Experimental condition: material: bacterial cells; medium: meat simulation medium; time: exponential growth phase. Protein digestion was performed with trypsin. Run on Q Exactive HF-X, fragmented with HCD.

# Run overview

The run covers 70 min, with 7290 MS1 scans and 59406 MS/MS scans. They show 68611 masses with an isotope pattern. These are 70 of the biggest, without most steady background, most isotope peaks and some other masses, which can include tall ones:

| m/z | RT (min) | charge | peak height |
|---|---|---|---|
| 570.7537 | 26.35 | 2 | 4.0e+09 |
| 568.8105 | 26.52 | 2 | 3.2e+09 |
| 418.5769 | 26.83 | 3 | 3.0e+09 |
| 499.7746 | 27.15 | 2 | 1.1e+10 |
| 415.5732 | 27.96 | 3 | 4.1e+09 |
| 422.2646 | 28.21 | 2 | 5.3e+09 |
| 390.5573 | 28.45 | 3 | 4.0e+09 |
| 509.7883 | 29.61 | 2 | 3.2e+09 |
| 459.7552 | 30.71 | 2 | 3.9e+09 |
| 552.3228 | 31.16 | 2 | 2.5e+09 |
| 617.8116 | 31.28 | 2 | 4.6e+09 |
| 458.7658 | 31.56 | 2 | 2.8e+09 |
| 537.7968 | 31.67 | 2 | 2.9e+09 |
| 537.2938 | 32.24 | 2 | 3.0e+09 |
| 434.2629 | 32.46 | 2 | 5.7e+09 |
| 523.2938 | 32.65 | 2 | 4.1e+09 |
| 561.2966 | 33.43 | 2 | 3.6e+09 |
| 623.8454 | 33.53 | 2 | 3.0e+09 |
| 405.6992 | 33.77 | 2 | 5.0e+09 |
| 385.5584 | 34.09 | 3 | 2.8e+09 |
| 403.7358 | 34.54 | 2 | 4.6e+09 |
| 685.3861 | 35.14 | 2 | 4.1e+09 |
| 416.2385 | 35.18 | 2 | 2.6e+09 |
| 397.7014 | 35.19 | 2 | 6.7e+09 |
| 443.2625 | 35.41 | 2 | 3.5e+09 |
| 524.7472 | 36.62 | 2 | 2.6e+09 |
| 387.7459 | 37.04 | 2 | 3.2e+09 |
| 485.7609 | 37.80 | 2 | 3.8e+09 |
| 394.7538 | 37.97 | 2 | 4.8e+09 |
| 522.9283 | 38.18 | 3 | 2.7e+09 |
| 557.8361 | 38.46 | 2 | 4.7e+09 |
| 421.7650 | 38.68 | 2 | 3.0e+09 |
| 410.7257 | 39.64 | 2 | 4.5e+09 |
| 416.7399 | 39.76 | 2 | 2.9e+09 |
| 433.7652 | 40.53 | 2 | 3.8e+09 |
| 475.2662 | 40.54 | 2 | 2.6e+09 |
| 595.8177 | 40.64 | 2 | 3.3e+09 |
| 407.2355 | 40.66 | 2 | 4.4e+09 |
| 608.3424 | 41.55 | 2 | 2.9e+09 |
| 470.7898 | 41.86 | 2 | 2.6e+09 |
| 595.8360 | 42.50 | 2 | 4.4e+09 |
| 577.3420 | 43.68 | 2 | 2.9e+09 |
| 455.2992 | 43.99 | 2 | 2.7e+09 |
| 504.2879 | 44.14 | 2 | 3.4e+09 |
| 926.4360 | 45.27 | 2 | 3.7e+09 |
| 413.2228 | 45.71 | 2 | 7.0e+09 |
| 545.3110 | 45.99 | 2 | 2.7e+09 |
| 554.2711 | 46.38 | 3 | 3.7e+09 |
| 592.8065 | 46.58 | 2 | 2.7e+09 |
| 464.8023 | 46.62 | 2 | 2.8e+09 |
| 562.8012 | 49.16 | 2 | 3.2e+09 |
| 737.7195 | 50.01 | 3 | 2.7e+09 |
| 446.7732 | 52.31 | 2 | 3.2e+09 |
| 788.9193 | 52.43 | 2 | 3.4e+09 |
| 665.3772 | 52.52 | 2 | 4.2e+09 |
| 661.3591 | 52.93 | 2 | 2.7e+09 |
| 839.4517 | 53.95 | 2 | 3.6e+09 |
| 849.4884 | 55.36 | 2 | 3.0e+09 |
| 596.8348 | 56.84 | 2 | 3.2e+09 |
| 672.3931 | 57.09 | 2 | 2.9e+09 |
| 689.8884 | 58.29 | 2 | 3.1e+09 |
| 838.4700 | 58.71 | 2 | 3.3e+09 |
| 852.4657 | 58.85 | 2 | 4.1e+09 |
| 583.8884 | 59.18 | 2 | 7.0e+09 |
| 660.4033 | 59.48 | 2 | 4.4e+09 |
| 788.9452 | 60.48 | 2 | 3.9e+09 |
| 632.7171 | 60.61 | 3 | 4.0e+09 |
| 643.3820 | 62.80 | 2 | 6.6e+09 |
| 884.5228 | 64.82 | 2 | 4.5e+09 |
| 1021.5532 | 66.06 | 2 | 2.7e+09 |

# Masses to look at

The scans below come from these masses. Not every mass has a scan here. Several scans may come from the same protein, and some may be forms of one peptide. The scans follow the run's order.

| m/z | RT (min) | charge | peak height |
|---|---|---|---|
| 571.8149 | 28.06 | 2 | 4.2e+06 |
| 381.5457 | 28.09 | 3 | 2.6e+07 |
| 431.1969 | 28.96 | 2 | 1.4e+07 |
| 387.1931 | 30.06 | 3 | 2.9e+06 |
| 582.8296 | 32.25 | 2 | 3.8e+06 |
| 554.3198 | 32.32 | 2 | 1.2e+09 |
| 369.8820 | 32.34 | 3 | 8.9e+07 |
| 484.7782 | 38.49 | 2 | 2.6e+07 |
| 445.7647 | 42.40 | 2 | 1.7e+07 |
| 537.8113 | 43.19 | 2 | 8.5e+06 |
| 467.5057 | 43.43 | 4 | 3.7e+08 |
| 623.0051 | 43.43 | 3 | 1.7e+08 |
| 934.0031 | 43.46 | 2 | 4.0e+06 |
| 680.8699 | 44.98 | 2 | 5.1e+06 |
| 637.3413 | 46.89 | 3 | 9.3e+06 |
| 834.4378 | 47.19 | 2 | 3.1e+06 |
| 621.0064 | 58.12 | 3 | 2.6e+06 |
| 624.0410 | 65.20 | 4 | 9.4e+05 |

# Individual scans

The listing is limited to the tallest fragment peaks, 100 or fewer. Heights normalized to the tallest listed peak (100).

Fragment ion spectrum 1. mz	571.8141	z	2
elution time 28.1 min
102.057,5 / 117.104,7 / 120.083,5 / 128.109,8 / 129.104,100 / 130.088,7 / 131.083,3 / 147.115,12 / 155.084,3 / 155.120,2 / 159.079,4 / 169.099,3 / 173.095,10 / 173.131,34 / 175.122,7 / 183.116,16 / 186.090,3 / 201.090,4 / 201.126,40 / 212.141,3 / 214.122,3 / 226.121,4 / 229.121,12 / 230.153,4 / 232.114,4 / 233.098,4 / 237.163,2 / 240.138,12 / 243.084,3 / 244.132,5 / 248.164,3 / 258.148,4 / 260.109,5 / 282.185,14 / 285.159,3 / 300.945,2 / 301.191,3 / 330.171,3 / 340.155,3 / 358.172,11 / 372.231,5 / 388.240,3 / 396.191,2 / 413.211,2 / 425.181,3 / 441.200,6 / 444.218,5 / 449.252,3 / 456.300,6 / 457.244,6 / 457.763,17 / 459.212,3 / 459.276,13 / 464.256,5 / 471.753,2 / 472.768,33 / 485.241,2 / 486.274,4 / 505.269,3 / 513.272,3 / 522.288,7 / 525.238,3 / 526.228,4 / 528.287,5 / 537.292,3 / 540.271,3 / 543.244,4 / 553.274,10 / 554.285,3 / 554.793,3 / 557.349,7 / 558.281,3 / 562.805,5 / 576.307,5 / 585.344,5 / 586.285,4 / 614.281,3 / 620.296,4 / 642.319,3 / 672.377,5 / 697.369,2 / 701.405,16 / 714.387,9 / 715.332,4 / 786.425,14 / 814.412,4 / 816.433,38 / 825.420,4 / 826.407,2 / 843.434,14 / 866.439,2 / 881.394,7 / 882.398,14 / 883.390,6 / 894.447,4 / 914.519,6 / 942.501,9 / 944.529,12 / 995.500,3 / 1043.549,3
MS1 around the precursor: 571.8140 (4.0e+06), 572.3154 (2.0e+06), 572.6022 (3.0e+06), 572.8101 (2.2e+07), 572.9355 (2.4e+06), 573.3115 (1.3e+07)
Match: TVVEVHETTK
Conf.: 95%
Marked peaks: E immonium = 102.057, y1-H2O = 129.104, y1-NH3 = 130.088, y1 = 147.115, a2 = 173.131, b2-H2O = 183.116, b2 = 201.126, y2-H2O = 230.153, y2 = 248.164, b3-H2O = 282.185, y7-H2O(2+) = 413.211, y8(2+) = 471.753, parent-H2O(2+) = 562.805, y6 = 714.387, y7-H2O = 825.420, y7-NH3 = 826.407, y7 = 843.434, y8 = 942.501

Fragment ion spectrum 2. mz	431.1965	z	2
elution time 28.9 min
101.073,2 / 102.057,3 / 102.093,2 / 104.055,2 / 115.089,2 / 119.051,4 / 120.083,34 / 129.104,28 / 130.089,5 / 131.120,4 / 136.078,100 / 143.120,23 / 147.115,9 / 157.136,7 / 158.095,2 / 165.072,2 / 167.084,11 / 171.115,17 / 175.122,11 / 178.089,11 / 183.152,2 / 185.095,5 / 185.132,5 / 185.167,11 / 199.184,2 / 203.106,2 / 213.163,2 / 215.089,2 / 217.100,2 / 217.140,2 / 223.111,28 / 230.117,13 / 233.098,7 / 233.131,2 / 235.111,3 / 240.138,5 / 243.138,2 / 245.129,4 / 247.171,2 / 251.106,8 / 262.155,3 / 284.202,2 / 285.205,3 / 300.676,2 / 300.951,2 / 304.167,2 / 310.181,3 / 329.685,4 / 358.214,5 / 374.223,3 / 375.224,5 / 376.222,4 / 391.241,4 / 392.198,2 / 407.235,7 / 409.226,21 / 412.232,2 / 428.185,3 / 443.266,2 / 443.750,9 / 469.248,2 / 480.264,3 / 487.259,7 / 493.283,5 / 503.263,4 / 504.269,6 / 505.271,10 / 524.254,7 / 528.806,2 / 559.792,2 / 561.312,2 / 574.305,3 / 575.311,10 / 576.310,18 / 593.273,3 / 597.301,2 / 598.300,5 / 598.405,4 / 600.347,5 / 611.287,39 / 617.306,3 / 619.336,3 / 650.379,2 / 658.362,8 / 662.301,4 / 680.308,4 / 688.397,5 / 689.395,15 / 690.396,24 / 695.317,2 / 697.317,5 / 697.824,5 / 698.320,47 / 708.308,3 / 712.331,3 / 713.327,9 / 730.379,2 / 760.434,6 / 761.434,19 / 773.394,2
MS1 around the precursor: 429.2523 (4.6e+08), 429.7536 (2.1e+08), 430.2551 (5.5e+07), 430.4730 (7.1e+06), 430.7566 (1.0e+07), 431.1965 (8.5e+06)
Match: YSSDFSR
Conf.: 99%
Marked peaks: F immonium = 120.083, Y immonium = 136.078, y1-NH3 = 158.095, y1 = 175.122, a2 = 223.111, b2-H2O = 233.098, y2-NH3 = 245.129, b2 = 251.106, y2 = 262.155, y3-NH3 = 392.198, y3 = 409.226, y4 = 524.254, y5-H2O = 593.273, y5 = 611.287, y6-H2O = 680.308, y6 = 698.320

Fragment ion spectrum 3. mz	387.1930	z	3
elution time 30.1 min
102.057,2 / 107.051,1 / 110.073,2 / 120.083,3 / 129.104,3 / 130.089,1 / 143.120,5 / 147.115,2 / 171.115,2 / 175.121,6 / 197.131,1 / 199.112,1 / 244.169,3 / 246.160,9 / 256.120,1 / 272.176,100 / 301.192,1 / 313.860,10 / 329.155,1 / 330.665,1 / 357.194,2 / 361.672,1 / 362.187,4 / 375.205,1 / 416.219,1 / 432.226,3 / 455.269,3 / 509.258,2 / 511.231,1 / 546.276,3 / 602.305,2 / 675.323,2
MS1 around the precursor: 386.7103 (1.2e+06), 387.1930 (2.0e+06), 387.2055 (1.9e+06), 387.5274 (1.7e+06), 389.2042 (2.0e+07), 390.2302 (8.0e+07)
Match: EIHFSNGEAR
Conf.: 90%
Marked peaks: a1 = 102.057, H immonium = 110.073, F immonium = 120.083, y1 = 175.121, y2 = 246.160, y3-H2O = 357.194, b3-H2O = 362.187, y3 = 375.205, y4 = 432.226, b4-H2O = 509.258

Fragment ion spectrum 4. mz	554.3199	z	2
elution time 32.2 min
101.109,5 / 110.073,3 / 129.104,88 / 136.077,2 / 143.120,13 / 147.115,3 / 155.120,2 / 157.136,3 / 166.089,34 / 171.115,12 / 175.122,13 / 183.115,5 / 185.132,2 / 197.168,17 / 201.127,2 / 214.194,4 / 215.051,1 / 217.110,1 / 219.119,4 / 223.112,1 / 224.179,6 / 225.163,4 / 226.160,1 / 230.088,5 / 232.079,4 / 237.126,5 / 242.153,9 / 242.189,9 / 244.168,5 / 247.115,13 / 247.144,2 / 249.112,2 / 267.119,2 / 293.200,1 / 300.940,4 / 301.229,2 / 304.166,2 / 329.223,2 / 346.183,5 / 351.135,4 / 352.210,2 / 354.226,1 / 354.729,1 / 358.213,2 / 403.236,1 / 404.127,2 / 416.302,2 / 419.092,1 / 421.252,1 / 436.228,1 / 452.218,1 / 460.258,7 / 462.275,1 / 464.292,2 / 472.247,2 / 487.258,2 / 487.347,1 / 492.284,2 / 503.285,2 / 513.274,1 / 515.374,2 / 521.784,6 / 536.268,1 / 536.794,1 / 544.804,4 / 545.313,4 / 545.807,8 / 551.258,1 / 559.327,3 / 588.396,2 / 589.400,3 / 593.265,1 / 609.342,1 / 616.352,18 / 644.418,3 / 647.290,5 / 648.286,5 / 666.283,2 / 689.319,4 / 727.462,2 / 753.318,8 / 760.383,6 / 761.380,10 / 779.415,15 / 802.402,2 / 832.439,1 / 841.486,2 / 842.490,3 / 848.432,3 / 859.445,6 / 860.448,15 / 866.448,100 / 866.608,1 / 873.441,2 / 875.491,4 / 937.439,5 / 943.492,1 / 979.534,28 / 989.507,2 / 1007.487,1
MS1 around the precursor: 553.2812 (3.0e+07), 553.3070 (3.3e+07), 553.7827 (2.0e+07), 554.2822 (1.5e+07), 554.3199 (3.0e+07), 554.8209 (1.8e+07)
Match: KISYGVGVER
Conf.: 99%
Marked peaks: a1 = 101.109, Y immonium = 136.077, y1 = 175.122, a2 = 214.194, b2-H2O = 224.179, b2-NH3 = 225.163, b2 = 242.189, a3 = 301.229, y2 = 304.166, b3 = 329.223, y3 = 403.236, y4 = 460.258, a4 = 464.292, b4 = 492.284, parent-H2O(2+) = 545.313, parent-NH3(2+) = 545.807, y5 = 559.327, y6 = 616.352, y7 = 779.415, y8-H2O = 848.432, y8 = 866.448, y9 = 979.534
Likely co-fragmented peptide: VM[+15.9949]VIC[+57.0215]ENPK (2+, m/z 553.28): y1 = 147.115, y2 = 244.168, b2 = 247.115, b3 = 346.183, y3 = 358.213, y4 = 487.258, y5 = 647.290, y7 = 859.445

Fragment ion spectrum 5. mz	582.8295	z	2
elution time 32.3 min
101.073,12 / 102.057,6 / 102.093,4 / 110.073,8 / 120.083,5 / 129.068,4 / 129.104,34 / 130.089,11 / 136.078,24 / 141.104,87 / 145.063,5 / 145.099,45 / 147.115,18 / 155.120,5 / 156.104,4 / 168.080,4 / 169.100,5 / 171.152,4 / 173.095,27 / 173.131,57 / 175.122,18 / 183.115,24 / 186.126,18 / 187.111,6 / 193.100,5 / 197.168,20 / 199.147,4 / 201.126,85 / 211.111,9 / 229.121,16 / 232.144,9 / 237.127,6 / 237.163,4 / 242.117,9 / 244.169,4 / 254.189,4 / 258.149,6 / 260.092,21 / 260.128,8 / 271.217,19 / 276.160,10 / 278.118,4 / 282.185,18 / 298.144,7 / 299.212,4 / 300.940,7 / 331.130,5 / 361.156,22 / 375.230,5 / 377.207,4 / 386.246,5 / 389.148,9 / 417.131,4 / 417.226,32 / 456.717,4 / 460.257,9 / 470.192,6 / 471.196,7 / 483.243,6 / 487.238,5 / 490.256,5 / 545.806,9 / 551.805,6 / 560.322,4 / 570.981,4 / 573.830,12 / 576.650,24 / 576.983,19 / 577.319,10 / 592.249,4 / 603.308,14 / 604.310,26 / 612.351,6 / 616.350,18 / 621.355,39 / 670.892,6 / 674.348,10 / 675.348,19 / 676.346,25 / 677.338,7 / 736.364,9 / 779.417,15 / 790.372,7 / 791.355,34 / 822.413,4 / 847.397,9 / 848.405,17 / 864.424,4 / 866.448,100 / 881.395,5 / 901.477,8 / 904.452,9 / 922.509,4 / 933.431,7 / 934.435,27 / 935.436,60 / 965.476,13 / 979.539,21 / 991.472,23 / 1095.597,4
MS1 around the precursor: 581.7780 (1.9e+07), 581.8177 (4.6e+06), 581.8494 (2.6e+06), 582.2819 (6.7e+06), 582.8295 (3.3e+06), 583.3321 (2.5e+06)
Compared with scan 4, this peptide measures about 57.02 Da heavier. The peaks in common include that scan's y1, y4, y6, y7, y8 and y9. Shifted by that mass: that scan's b2 to 299.212, b3 to 386.246.
Match: K[+57.0215]ISYGVGVER
Conf.: 65%
Also possible: [+57.0215]-KISYGVGVER (25%)
Marked peaks (best match): E immonium = 102.057, Y immonium = 136.078, y1 = 175.122, a2 = 271.217, b2-NH3 = 282.185, b2 = 299.212, b3 = 386.246, y4 = 460.257, parent-H2O(2+) = 573.830, y6 = 616.350, y7 = 779.417, y8 = 866.448, y9 = 979.539

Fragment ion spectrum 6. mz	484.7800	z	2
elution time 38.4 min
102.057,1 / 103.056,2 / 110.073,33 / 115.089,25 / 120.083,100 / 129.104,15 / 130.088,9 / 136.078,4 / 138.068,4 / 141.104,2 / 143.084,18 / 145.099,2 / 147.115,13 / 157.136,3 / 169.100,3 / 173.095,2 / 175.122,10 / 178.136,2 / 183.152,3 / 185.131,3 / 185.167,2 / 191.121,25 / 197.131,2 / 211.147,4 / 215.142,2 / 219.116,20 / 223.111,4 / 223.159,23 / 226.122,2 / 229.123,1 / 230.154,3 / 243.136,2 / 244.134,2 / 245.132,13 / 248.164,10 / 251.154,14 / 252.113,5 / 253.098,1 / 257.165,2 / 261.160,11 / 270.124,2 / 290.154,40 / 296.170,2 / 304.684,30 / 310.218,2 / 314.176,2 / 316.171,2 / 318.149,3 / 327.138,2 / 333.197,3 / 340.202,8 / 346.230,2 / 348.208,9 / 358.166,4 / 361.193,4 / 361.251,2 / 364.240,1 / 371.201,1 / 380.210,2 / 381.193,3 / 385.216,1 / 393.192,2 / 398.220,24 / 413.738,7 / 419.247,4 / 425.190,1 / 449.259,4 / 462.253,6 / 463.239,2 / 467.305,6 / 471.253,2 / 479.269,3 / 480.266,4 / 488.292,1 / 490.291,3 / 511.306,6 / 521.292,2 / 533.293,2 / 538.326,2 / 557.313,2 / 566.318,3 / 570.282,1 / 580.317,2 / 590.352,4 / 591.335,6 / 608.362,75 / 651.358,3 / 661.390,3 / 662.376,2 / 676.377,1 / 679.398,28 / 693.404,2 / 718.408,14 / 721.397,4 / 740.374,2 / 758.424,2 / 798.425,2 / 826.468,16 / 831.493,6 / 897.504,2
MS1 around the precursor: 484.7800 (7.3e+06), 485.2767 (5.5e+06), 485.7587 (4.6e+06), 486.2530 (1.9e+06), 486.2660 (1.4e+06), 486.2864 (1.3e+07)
Match: HILDEITK
Conf.: 99%
Marked peaks: E immonium = 102.057, H immonium = 110.073, y1-H2O = 129.104, y1-NH3 = 130.088, y1 = 147.115, a2 = 223.159, y2-H2O = 230.154, y2 = 248.164, b2 = 251.154, b3-H2O = 346.230, y3 = 361.251, b3 = 364.240, b4 = 479.269, y4 = 490.291, a6 = 693.404, y6 = 718.408, b6 = 721.397, y7 = 831.493

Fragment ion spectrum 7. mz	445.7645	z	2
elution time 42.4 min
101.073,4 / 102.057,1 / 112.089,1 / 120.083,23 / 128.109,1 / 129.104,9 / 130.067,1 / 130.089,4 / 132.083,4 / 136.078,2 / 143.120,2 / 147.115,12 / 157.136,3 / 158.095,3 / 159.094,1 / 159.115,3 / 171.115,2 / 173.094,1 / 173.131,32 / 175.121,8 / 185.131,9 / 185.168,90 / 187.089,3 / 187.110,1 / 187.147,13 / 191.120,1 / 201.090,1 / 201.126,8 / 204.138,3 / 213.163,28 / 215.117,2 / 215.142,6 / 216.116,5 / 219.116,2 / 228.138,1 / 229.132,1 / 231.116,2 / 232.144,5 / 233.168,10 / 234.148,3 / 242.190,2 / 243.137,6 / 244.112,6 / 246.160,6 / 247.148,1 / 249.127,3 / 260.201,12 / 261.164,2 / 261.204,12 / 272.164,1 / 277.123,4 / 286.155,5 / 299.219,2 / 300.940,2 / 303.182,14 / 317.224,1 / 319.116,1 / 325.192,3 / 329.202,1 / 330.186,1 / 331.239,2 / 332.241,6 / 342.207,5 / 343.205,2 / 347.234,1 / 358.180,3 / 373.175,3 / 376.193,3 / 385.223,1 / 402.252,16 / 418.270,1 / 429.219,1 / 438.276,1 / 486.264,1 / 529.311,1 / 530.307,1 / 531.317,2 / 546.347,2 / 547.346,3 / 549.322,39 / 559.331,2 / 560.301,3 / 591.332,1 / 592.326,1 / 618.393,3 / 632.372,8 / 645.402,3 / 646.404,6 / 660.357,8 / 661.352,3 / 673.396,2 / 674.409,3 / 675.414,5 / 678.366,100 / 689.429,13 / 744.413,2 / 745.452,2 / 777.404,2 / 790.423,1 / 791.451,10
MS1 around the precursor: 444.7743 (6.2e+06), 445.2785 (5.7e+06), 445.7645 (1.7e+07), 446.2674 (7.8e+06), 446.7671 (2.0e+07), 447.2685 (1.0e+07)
Match: VIEFVAGR
Conf.: 99%
Marked peaks: E immonium = 102.057, R-NH3 immonium = 112.089, F immonium = 120.083, int. VA-CO = 143.120, y1-NH3 = 158.095, int. VA = 171.115, y1 = 175.121, a2 = 185.168, b2 = 213.163, y2-NH3 = 215.117, int. IE-CO = 215.142, int. VAG = 228.138, y2 = 232.144, int. IE = 243.137, int. FV = 247.148, int. EF-CO = 249.127, int. EF = 277.123, y3-NH3 = 286.155, y3 = 303.182, b3 = 342.207, int. EFV-H2O = 358.180, int. EFV = 376.193, y4-NH3 = 385.223, y4 = 402.252, y5 = 549.322, y6-H2O = 660.357, y6 = 678.366, y7 = 791.451
Likely co-fragmented peptide: SIAGLTISK (2+, m/z 445.28): y1 = 147.115, b2 = 201.126, y2 = 234.148, b3 = 272.164, y3 = 347.234, y6 = 618.393, y7 = 689.429

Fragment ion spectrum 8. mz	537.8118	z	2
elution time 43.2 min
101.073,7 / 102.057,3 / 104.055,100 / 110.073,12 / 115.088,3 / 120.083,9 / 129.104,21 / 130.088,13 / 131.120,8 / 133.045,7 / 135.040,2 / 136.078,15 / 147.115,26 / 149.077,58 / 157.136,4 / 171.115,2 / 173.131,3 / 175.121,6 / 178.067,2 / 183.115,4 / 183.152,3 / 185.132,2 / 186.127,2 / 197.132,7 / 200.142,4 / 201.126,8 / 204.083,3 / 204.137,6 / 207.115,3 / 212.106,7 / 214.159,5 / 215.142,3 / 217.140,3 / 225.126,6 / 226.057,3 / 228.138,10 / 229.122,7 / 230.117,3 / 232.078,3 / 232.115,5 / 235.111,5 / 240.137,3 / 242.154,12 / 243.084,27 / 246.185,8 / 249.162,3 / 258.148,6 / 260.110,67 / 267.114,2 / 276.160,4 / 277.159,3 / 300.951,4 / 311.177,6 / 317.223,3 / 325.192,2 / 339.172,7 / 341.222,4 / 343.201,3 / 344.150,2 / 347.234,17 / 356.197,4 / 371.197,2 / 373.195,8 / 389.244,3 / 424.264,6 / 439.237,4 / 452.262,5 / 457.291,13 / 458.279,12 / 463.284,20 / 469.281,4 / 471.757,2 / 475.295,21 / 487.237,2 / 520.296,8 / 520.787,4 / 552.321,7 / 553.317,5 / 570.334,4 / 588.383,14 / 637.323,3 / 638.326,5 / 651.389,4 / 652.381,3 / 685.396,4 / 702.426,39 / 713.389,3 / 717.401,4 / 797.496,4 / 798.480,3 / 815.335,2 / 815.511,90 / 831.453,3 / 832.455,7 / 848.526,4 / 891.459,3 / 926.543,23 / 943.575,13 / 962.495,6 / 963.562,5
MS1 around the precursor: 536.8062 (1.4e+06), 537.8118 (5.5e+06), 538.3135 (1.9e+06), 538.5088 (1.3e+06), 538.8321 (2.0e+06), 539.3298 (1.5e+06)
Match: MQLNIQTVK
Conf.: 99%
Marked peaks: Q immonium = 101.073, M immonium = 104.055, y1-H2O = 129.104, y1-NH3 = 130.088, y1 = 147.115, int. TV-CO = 173.131, int. TV-H2O = 183.115, int. LN-CO = 200.142, int. TV = 201.126, int. QT-H2O = 212.106, int. QL-CO = 214.159, int. LN = 228.138, int. QT = 230.117, a2 = 232.115, int. QL = 242.154, b2-NH3 = 243.084, y2 = 246.185, b2 = 260.110, int. LNI = 341.222, y6-NH3(2+) = 343.201, y3 = 347.234, int. QLN = 356.197, b3 = 373.195, y8-H2O(2+) = 463.284, int. QLNI = 469.281, y4 = 475.295, b4 = 487.237, y5 = 588.383, y6-NH3 = 685.396, y6 = 702.426, y7-H2O = 797.496, y7-NH3 = 798.480, y7 = 815.511, y8-NH3 = 926.543, y8 = 943.575

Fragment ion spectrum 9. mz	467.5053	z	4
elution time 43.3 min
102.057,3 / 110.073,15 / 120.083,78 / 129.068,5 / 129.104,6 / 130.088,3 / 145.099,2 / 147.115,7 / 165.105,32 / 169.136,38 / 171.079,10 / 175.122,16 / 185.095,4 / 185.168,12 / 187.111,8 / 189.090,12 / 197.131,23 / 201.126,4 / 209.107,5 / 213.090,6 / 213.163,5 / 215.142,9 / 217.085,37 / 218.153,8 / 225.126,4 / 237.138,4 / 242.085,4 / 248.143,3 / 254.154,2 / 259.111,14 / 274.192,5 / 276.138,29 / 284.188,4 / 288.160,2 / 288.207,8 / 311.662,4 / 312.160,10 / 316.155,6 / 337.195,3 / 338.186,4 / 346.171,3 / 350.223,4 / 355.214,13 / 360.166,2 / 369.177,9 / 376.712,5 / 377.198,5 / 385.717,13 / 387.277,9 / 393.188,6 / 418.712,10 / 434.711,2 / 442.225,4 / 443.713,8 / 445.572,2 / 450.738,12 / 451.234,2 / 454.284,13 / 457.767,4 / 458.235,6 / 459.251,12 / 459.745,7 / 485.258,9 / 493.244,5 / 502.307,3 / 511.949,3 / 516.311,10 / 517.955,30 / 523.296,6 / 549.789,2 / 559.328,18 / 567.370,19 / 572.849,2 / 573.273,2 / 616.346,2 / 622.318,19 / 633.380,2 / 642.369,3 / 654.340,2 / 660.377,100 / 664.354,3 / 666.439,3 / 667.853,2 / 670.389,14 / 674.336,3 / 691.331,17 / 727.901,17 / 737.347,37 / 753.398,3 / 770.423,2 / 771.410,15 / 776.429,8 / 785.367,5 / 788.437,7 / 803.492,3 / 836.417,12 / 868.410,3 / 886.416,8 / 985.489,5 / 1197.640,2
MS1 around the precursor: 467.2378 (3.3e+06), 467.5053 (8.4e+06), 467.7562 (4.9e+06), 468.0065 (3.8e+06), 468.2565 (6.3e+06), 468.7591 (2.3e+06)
Match: TDVPDFRPGDTVIVHAK
Conf.: 99%
Marked peaks: H immonium = 110.073, F immonium = 120.083, y1-H2O = 129.104, y1-NH3 = 130.088, y1 = 147.115, a2 = 189.090, y2-NH3 = 201.126, b2 = 217.085, y2 = 218.153, y5(2+) = 284.188, a3 = 288.160, int. DVP = 312.160, b3 = 316.155, y3-NH3 = 338.186, int. IVH = 350.223, y3 = 355.214, y4 = 454.284, b9(2+) = 493.244, y14(3+) = 517.955, y5 = 567.370, y6 = 666.439, y12(2+) = 670.389, y13(2+) = 727.901, y14(2+) = 776.429, b9 = 985.489

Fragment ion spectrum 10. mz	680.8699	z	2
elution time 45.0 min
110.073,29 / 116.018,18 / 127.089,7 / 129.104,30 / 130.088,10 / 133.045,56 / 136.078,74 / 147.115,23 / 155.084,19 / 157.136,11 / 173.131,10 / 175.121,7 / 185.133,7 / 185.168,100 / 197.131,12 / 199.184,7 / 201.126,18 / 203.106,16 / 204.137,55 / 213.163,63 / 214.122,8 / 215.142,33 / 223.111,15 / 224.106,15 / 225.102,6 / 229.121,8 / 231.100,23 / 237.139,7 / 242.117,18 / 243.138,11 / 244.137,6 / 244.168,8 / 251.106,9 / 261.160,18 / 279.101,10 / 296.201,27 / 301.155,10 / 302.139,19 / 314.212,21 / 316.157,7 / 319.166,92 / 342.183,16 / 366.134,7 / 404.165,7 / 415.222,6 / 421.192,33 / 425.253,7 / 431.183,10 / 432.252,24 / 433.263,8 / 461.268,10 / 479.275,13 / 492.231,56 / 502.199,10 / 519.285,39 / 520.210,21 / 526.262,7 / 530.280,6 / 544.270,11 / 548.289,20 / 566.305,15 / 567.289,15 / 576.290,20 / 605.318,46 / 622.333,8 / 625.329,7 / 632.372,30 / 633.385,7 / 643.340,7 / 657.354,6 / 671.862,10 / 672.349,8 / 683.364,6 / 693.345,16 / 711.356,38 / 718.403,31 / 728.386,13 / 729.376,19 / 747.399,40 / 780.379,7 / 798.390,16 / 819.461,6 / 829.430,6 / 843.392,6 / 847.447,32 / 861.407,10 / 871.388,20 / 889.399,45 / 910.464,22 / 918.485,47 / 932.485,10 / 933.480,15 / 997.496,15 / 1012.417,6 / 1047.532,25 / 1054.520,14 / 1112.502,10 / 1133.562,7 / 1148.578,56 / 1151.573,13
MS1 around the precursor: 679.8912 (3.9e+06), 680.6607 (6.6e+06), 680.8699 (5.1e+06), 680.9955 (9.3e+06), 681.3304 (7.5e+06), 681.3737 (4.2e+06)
Match: VLTEAEILAC[+57.0215]NK
Conf.: 99%
Marked peaks: y1-H2O = 129.104, y1-NH3 = 130.088, C(cam) immonium = 133.045, y1 = 147.115, a2 = 185.168, b2 = 213.163, y2 = 261.160, b3-H2O = 296.201, int. TEA = 302.139, b3 = 314.212, y3-NH3 = 404.165, y7-H2O(2+) = 415.222, y3 = 421.192, int. TEAE = 431.183, y4 = 492.231, y5 = 605.318, y11-H2O(2+) = 622.333, b6-H2O = 625.329, b6 = 643.340, parent-H2O(2+) = 671.862, y6 = 718.403, y7-H2O = 829.430, y7 = 847.447, y8 = 918.485, y9 = 1047.532, y10 = 1148.578

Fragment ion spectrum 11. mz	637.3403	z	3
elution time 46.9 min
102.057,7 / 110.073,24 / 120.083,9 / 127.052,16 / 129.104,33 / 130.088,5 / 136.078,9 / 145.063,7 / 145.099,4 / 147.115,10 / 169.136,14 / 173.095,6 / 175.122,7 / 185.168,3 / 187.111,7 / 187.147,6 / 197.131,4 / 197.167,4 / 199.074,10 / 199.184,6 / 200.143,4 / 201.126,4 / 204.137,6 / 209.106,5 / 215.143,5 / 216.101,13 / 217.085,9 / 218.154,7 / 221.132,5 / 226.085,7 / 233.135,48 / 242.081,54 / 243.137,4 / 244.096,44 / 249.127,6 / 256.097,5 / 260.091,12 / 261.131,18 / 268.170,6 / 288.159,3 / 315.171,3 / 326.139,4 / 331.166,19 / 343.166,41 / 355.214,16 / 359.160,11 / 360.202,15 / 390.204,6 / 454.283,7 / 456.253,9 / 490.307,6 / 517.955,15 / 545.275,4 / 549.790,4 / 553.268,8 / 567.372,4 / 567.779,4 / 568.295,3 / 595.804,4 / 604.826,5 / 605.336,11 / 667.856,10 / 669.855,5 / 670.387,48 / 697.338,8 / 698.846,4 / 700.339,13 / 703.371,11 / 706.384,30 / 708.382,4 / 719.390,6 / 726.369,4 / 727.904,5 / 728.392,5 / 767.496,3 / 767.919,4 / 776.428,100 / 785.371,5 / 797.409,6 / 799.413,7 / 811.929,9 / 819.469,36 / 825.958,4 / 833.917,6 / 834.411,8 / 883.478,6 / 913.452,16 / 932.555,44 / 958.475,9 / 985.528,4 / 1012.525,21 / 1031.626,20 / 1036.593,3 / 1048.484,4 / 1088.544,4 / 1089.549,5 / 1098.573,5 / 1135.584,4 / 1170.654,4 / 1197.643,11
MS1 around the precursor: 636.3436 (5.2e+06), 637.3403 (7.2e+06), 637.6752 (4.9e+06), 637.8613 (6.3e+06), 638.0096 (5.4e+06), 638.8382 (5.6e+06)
Against scan 9, this peptide measures about 43.01 Da heavier. The peaks in common include scan 9's y2, y3, y4, y5, y12(2+), y13(2+), y14(2+) and y14(3+). Moved by the same mass: that scan's b2 to 260.091, b3 to 359.160.
Match: [+43.0058]-TDVPDFRPGDTVIVHAK
Conf.: 85%
Marked peaks: H immonium = 110.073, F immonium = 120.083, y1-H2O = 129.104, y1-NH3 = 130.088, b1 = 145.063, y1 = 147.115, y2-H2O = 200.143, y2-NH3 = 201.126, y2 = 218.154, b2-H2O = 242.081, b2 = 260.091, a3 = 331.166, y3 = 355.214, b3 = 359.160, y4 = 454.283, y14(3+) = 517.955, y5 = 567.372, y12(2+) = 670.387, y13-NH3(2+) = 719.390, y13(2+) = 727.904, y14-NH3(2+) = 767.919, y14(2+) = 776.428, y15(2+) = 825.958, y16(2+) = 883.478, y10 = 1036.593

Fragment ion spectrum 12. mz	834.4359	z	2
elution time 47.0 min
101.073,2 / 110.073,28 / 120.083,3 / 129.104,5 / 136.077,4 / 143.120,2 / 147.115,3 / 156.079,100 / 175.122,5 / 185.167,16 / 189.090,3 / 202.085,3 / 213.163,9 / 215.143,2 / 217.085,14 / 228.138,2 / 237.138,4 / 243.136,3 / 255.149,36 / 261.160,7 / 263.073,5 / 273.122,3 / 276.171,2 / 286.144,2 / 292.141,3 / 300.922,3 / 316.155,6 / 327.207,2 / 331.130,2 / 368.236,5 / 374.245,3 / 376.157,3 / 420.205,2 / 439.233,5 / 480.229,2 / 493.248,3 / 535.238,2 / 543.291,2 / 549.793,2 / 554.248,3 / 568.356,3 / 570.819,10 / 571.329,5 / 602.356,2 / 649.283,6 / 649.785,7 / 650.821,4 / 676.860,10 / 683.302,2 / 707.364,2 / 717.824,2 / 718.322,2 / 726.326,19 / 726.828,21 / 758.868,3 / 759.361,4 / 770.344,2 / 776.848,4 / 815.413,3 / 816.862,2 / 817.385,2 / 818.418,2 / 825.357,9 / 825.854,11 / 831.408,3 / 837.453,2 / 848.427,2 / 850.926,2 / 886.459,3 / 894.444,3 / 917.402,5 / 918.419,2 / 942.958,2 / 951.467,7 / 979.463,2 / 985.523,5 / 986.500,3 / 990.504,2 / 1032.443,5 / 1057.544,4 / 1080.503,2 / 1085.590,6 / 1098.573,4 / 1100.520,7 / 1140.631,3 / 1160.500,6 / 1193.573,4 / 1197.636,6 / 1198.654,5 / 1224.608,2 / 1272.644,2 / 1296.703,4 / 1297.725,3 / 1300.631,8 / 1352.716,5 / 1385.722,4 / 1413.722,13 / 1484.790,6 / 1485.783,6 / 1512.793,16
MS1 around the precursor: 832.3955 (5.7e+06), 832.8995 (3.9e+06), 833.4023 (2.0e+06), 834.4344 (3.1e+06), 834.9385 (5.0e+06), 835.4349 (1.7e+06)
Relative to scan 9, this peptide measures about 199.13 Da lighter. Shared peaks include scan 9's b2, b3 and b9(2+). Shifted by that mass, divided by the ion's charge: scan 9's y3 to 156.079 (y1 here), y4 to 255.149 (y2 here), y5 to 368.236 (y3 here), y12(2+) to 570.819 (y10(2+) here), y14(2+) to 676.860 (y12(2+) here).
Match: TDVPDFRPGDTVIVH
Conf.: 99%
Marked peaks: H immonium = 110.073, F immonium = 120.083, y1 = 156.079, int. VI-CO = 185.167, a2 = 189.090, int. VI = 213.163, b2 = 217.085, y2-H2O = 237.138, y2 = 255.149, b3 = 316.155, y3 = 368.236, b9(2+) = 493.248, y5 = 568.356, y10(2+) = 570.819, b12(2+) = 650.821, y12(2+) = 676.860, b13(2+) = 707.364, b7 = 831.408, y8 = 837.453, b10 = 1100.520, y10 = 1140.631, a12 = 1272.644, b12 = 1300.631, y12 = 1352.716, a13 = 1385.722, b13 = 1413.722, a14 = 1484.790, a14+i = 1485.783, b14 = 1512.793

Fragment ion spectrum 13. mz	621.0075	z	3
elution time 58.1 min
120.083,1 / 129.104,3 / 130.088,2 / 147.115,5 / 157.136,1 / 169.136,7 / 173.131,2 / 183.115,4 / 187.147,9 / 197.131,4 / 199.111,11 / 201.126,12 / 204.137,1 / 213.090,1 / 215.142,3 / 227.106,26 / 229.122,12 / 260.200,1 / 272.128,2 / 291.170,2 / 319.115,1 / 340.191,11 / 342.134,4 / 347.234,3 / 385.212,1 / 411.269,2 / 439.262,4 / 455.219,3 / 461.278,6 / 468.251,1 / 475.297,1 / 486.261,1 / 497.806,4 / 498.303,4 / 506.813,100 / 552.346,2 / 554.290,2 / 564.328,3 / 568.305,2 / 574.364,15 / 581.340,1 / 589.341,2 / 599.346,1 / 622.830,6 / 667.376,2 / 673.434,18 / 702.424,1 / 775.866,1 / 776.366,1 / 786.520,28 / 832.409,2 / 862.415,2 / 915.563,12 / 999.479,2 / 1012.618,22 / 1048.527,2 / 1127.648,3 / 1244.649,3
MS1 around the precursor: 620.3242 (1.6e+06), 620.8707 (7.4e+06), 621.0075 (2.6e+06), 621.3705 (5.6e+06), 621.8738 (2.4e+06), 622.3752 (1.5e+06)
Match: not identified

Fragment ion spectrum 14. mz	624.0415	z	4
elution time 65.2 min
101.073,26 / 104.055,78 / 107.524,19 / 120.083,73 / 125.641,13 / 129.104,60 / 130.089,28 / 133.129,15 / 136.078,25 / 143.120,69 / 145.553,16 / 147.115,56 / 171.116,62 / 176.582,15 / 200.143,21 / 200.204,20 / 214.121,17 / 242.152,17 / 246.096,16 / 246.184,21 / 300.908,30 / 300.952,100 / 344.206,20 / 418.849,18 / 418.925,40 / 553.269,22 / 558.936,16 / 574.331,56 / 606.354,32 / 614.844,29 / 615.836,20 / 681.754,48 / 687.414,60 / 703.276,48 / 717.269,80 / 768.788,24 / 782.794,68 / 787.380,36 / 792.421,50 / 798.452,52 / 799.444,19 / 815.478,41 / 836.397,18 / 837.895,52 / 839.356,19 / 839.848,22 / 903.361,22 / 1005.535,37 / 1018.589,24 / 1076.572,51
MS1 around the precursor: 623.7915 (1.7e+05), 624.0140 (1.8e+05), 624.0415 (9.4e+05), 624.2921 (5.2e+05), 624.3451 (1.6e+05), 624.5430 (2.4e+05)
Match: none found

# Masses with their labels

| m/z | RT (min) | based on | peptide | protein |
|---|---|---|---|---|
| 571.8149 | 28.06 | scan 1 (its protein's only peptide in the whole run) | TVVEVHETTK | esaA (rests on one peptide) |
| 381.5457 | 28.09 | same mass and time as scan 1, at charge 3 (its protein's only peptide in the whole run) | TVVEVHETTK | esaA (rests on one peptide) |
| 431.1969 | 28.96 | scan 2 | YSSDFSR | Mga helix-turn-helix domain-containing protein (A0A1D2LYV6) |
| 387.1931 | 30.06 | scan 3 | EIHFSNGEAR | Uncharacterized protein (A0A1D2LNY8) |
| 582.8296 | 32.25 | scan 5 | K[+57.0215]ISYGVGVER (site uncertain) | rplS |
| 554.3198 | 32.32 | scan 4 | KISYGVGVER | rplS |
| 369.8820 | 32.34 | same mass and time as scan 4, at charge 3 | KISYGVGVER | rplS |
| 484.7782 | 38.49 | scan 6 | HILDEITK | rplS |
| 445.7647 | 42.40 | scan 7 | VIEFVAGR | acpS |
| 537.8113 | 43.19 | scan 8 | MQLNIQTVK | Mga helix-turn-helix domain-containing protein (A0A1D2LYV6) |
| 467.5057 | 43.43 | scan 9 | TDVPDFRPGDTVIVHAK | rplS |
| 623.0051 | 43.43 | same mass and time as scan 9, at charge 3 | TDVPDFRPGDTVIVHAK | rplS |
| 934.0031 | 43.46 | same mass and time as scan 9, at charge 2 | TDVPDFRPGDTVIVHAK | rplS |
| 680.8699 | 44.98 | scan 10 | VLTEAEILAC[+57.0215]NK | acpS |
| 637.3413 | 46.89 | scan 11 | [+43.0058]-TDVPDFRPGDTVIVHAK | rplS |
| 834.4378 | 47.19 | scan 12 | TDVPDFRPGDTVIVH | rplS |
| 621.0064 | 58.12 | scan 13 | unknown | - |
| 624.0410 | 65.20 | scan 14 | unknown | - |

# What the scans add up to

- Scans 2 and 8: 2 peptides of Mga helix-turn-helix domain-containing protein (CNY62_07820, A0A1D2LYV6). These scans cover residues 293-299 and 347-355 of its 496 residues.
- Scans 4, 5, 6, 9, 11 and 12: 4 peptides of Large ribosomal subunit protein bL19 (rplS, A0A1D2L9U0). These scans cover residues 2-9, 14-30 and 62-71 of its 114 residues.
- Scans 7 and 10: 2 peptides of Holo-[acyl-carrier-protein] synthase (acpS, A0A1D2KMV0). These scans cover residues 29-40 and 46-53 of its 117 residues.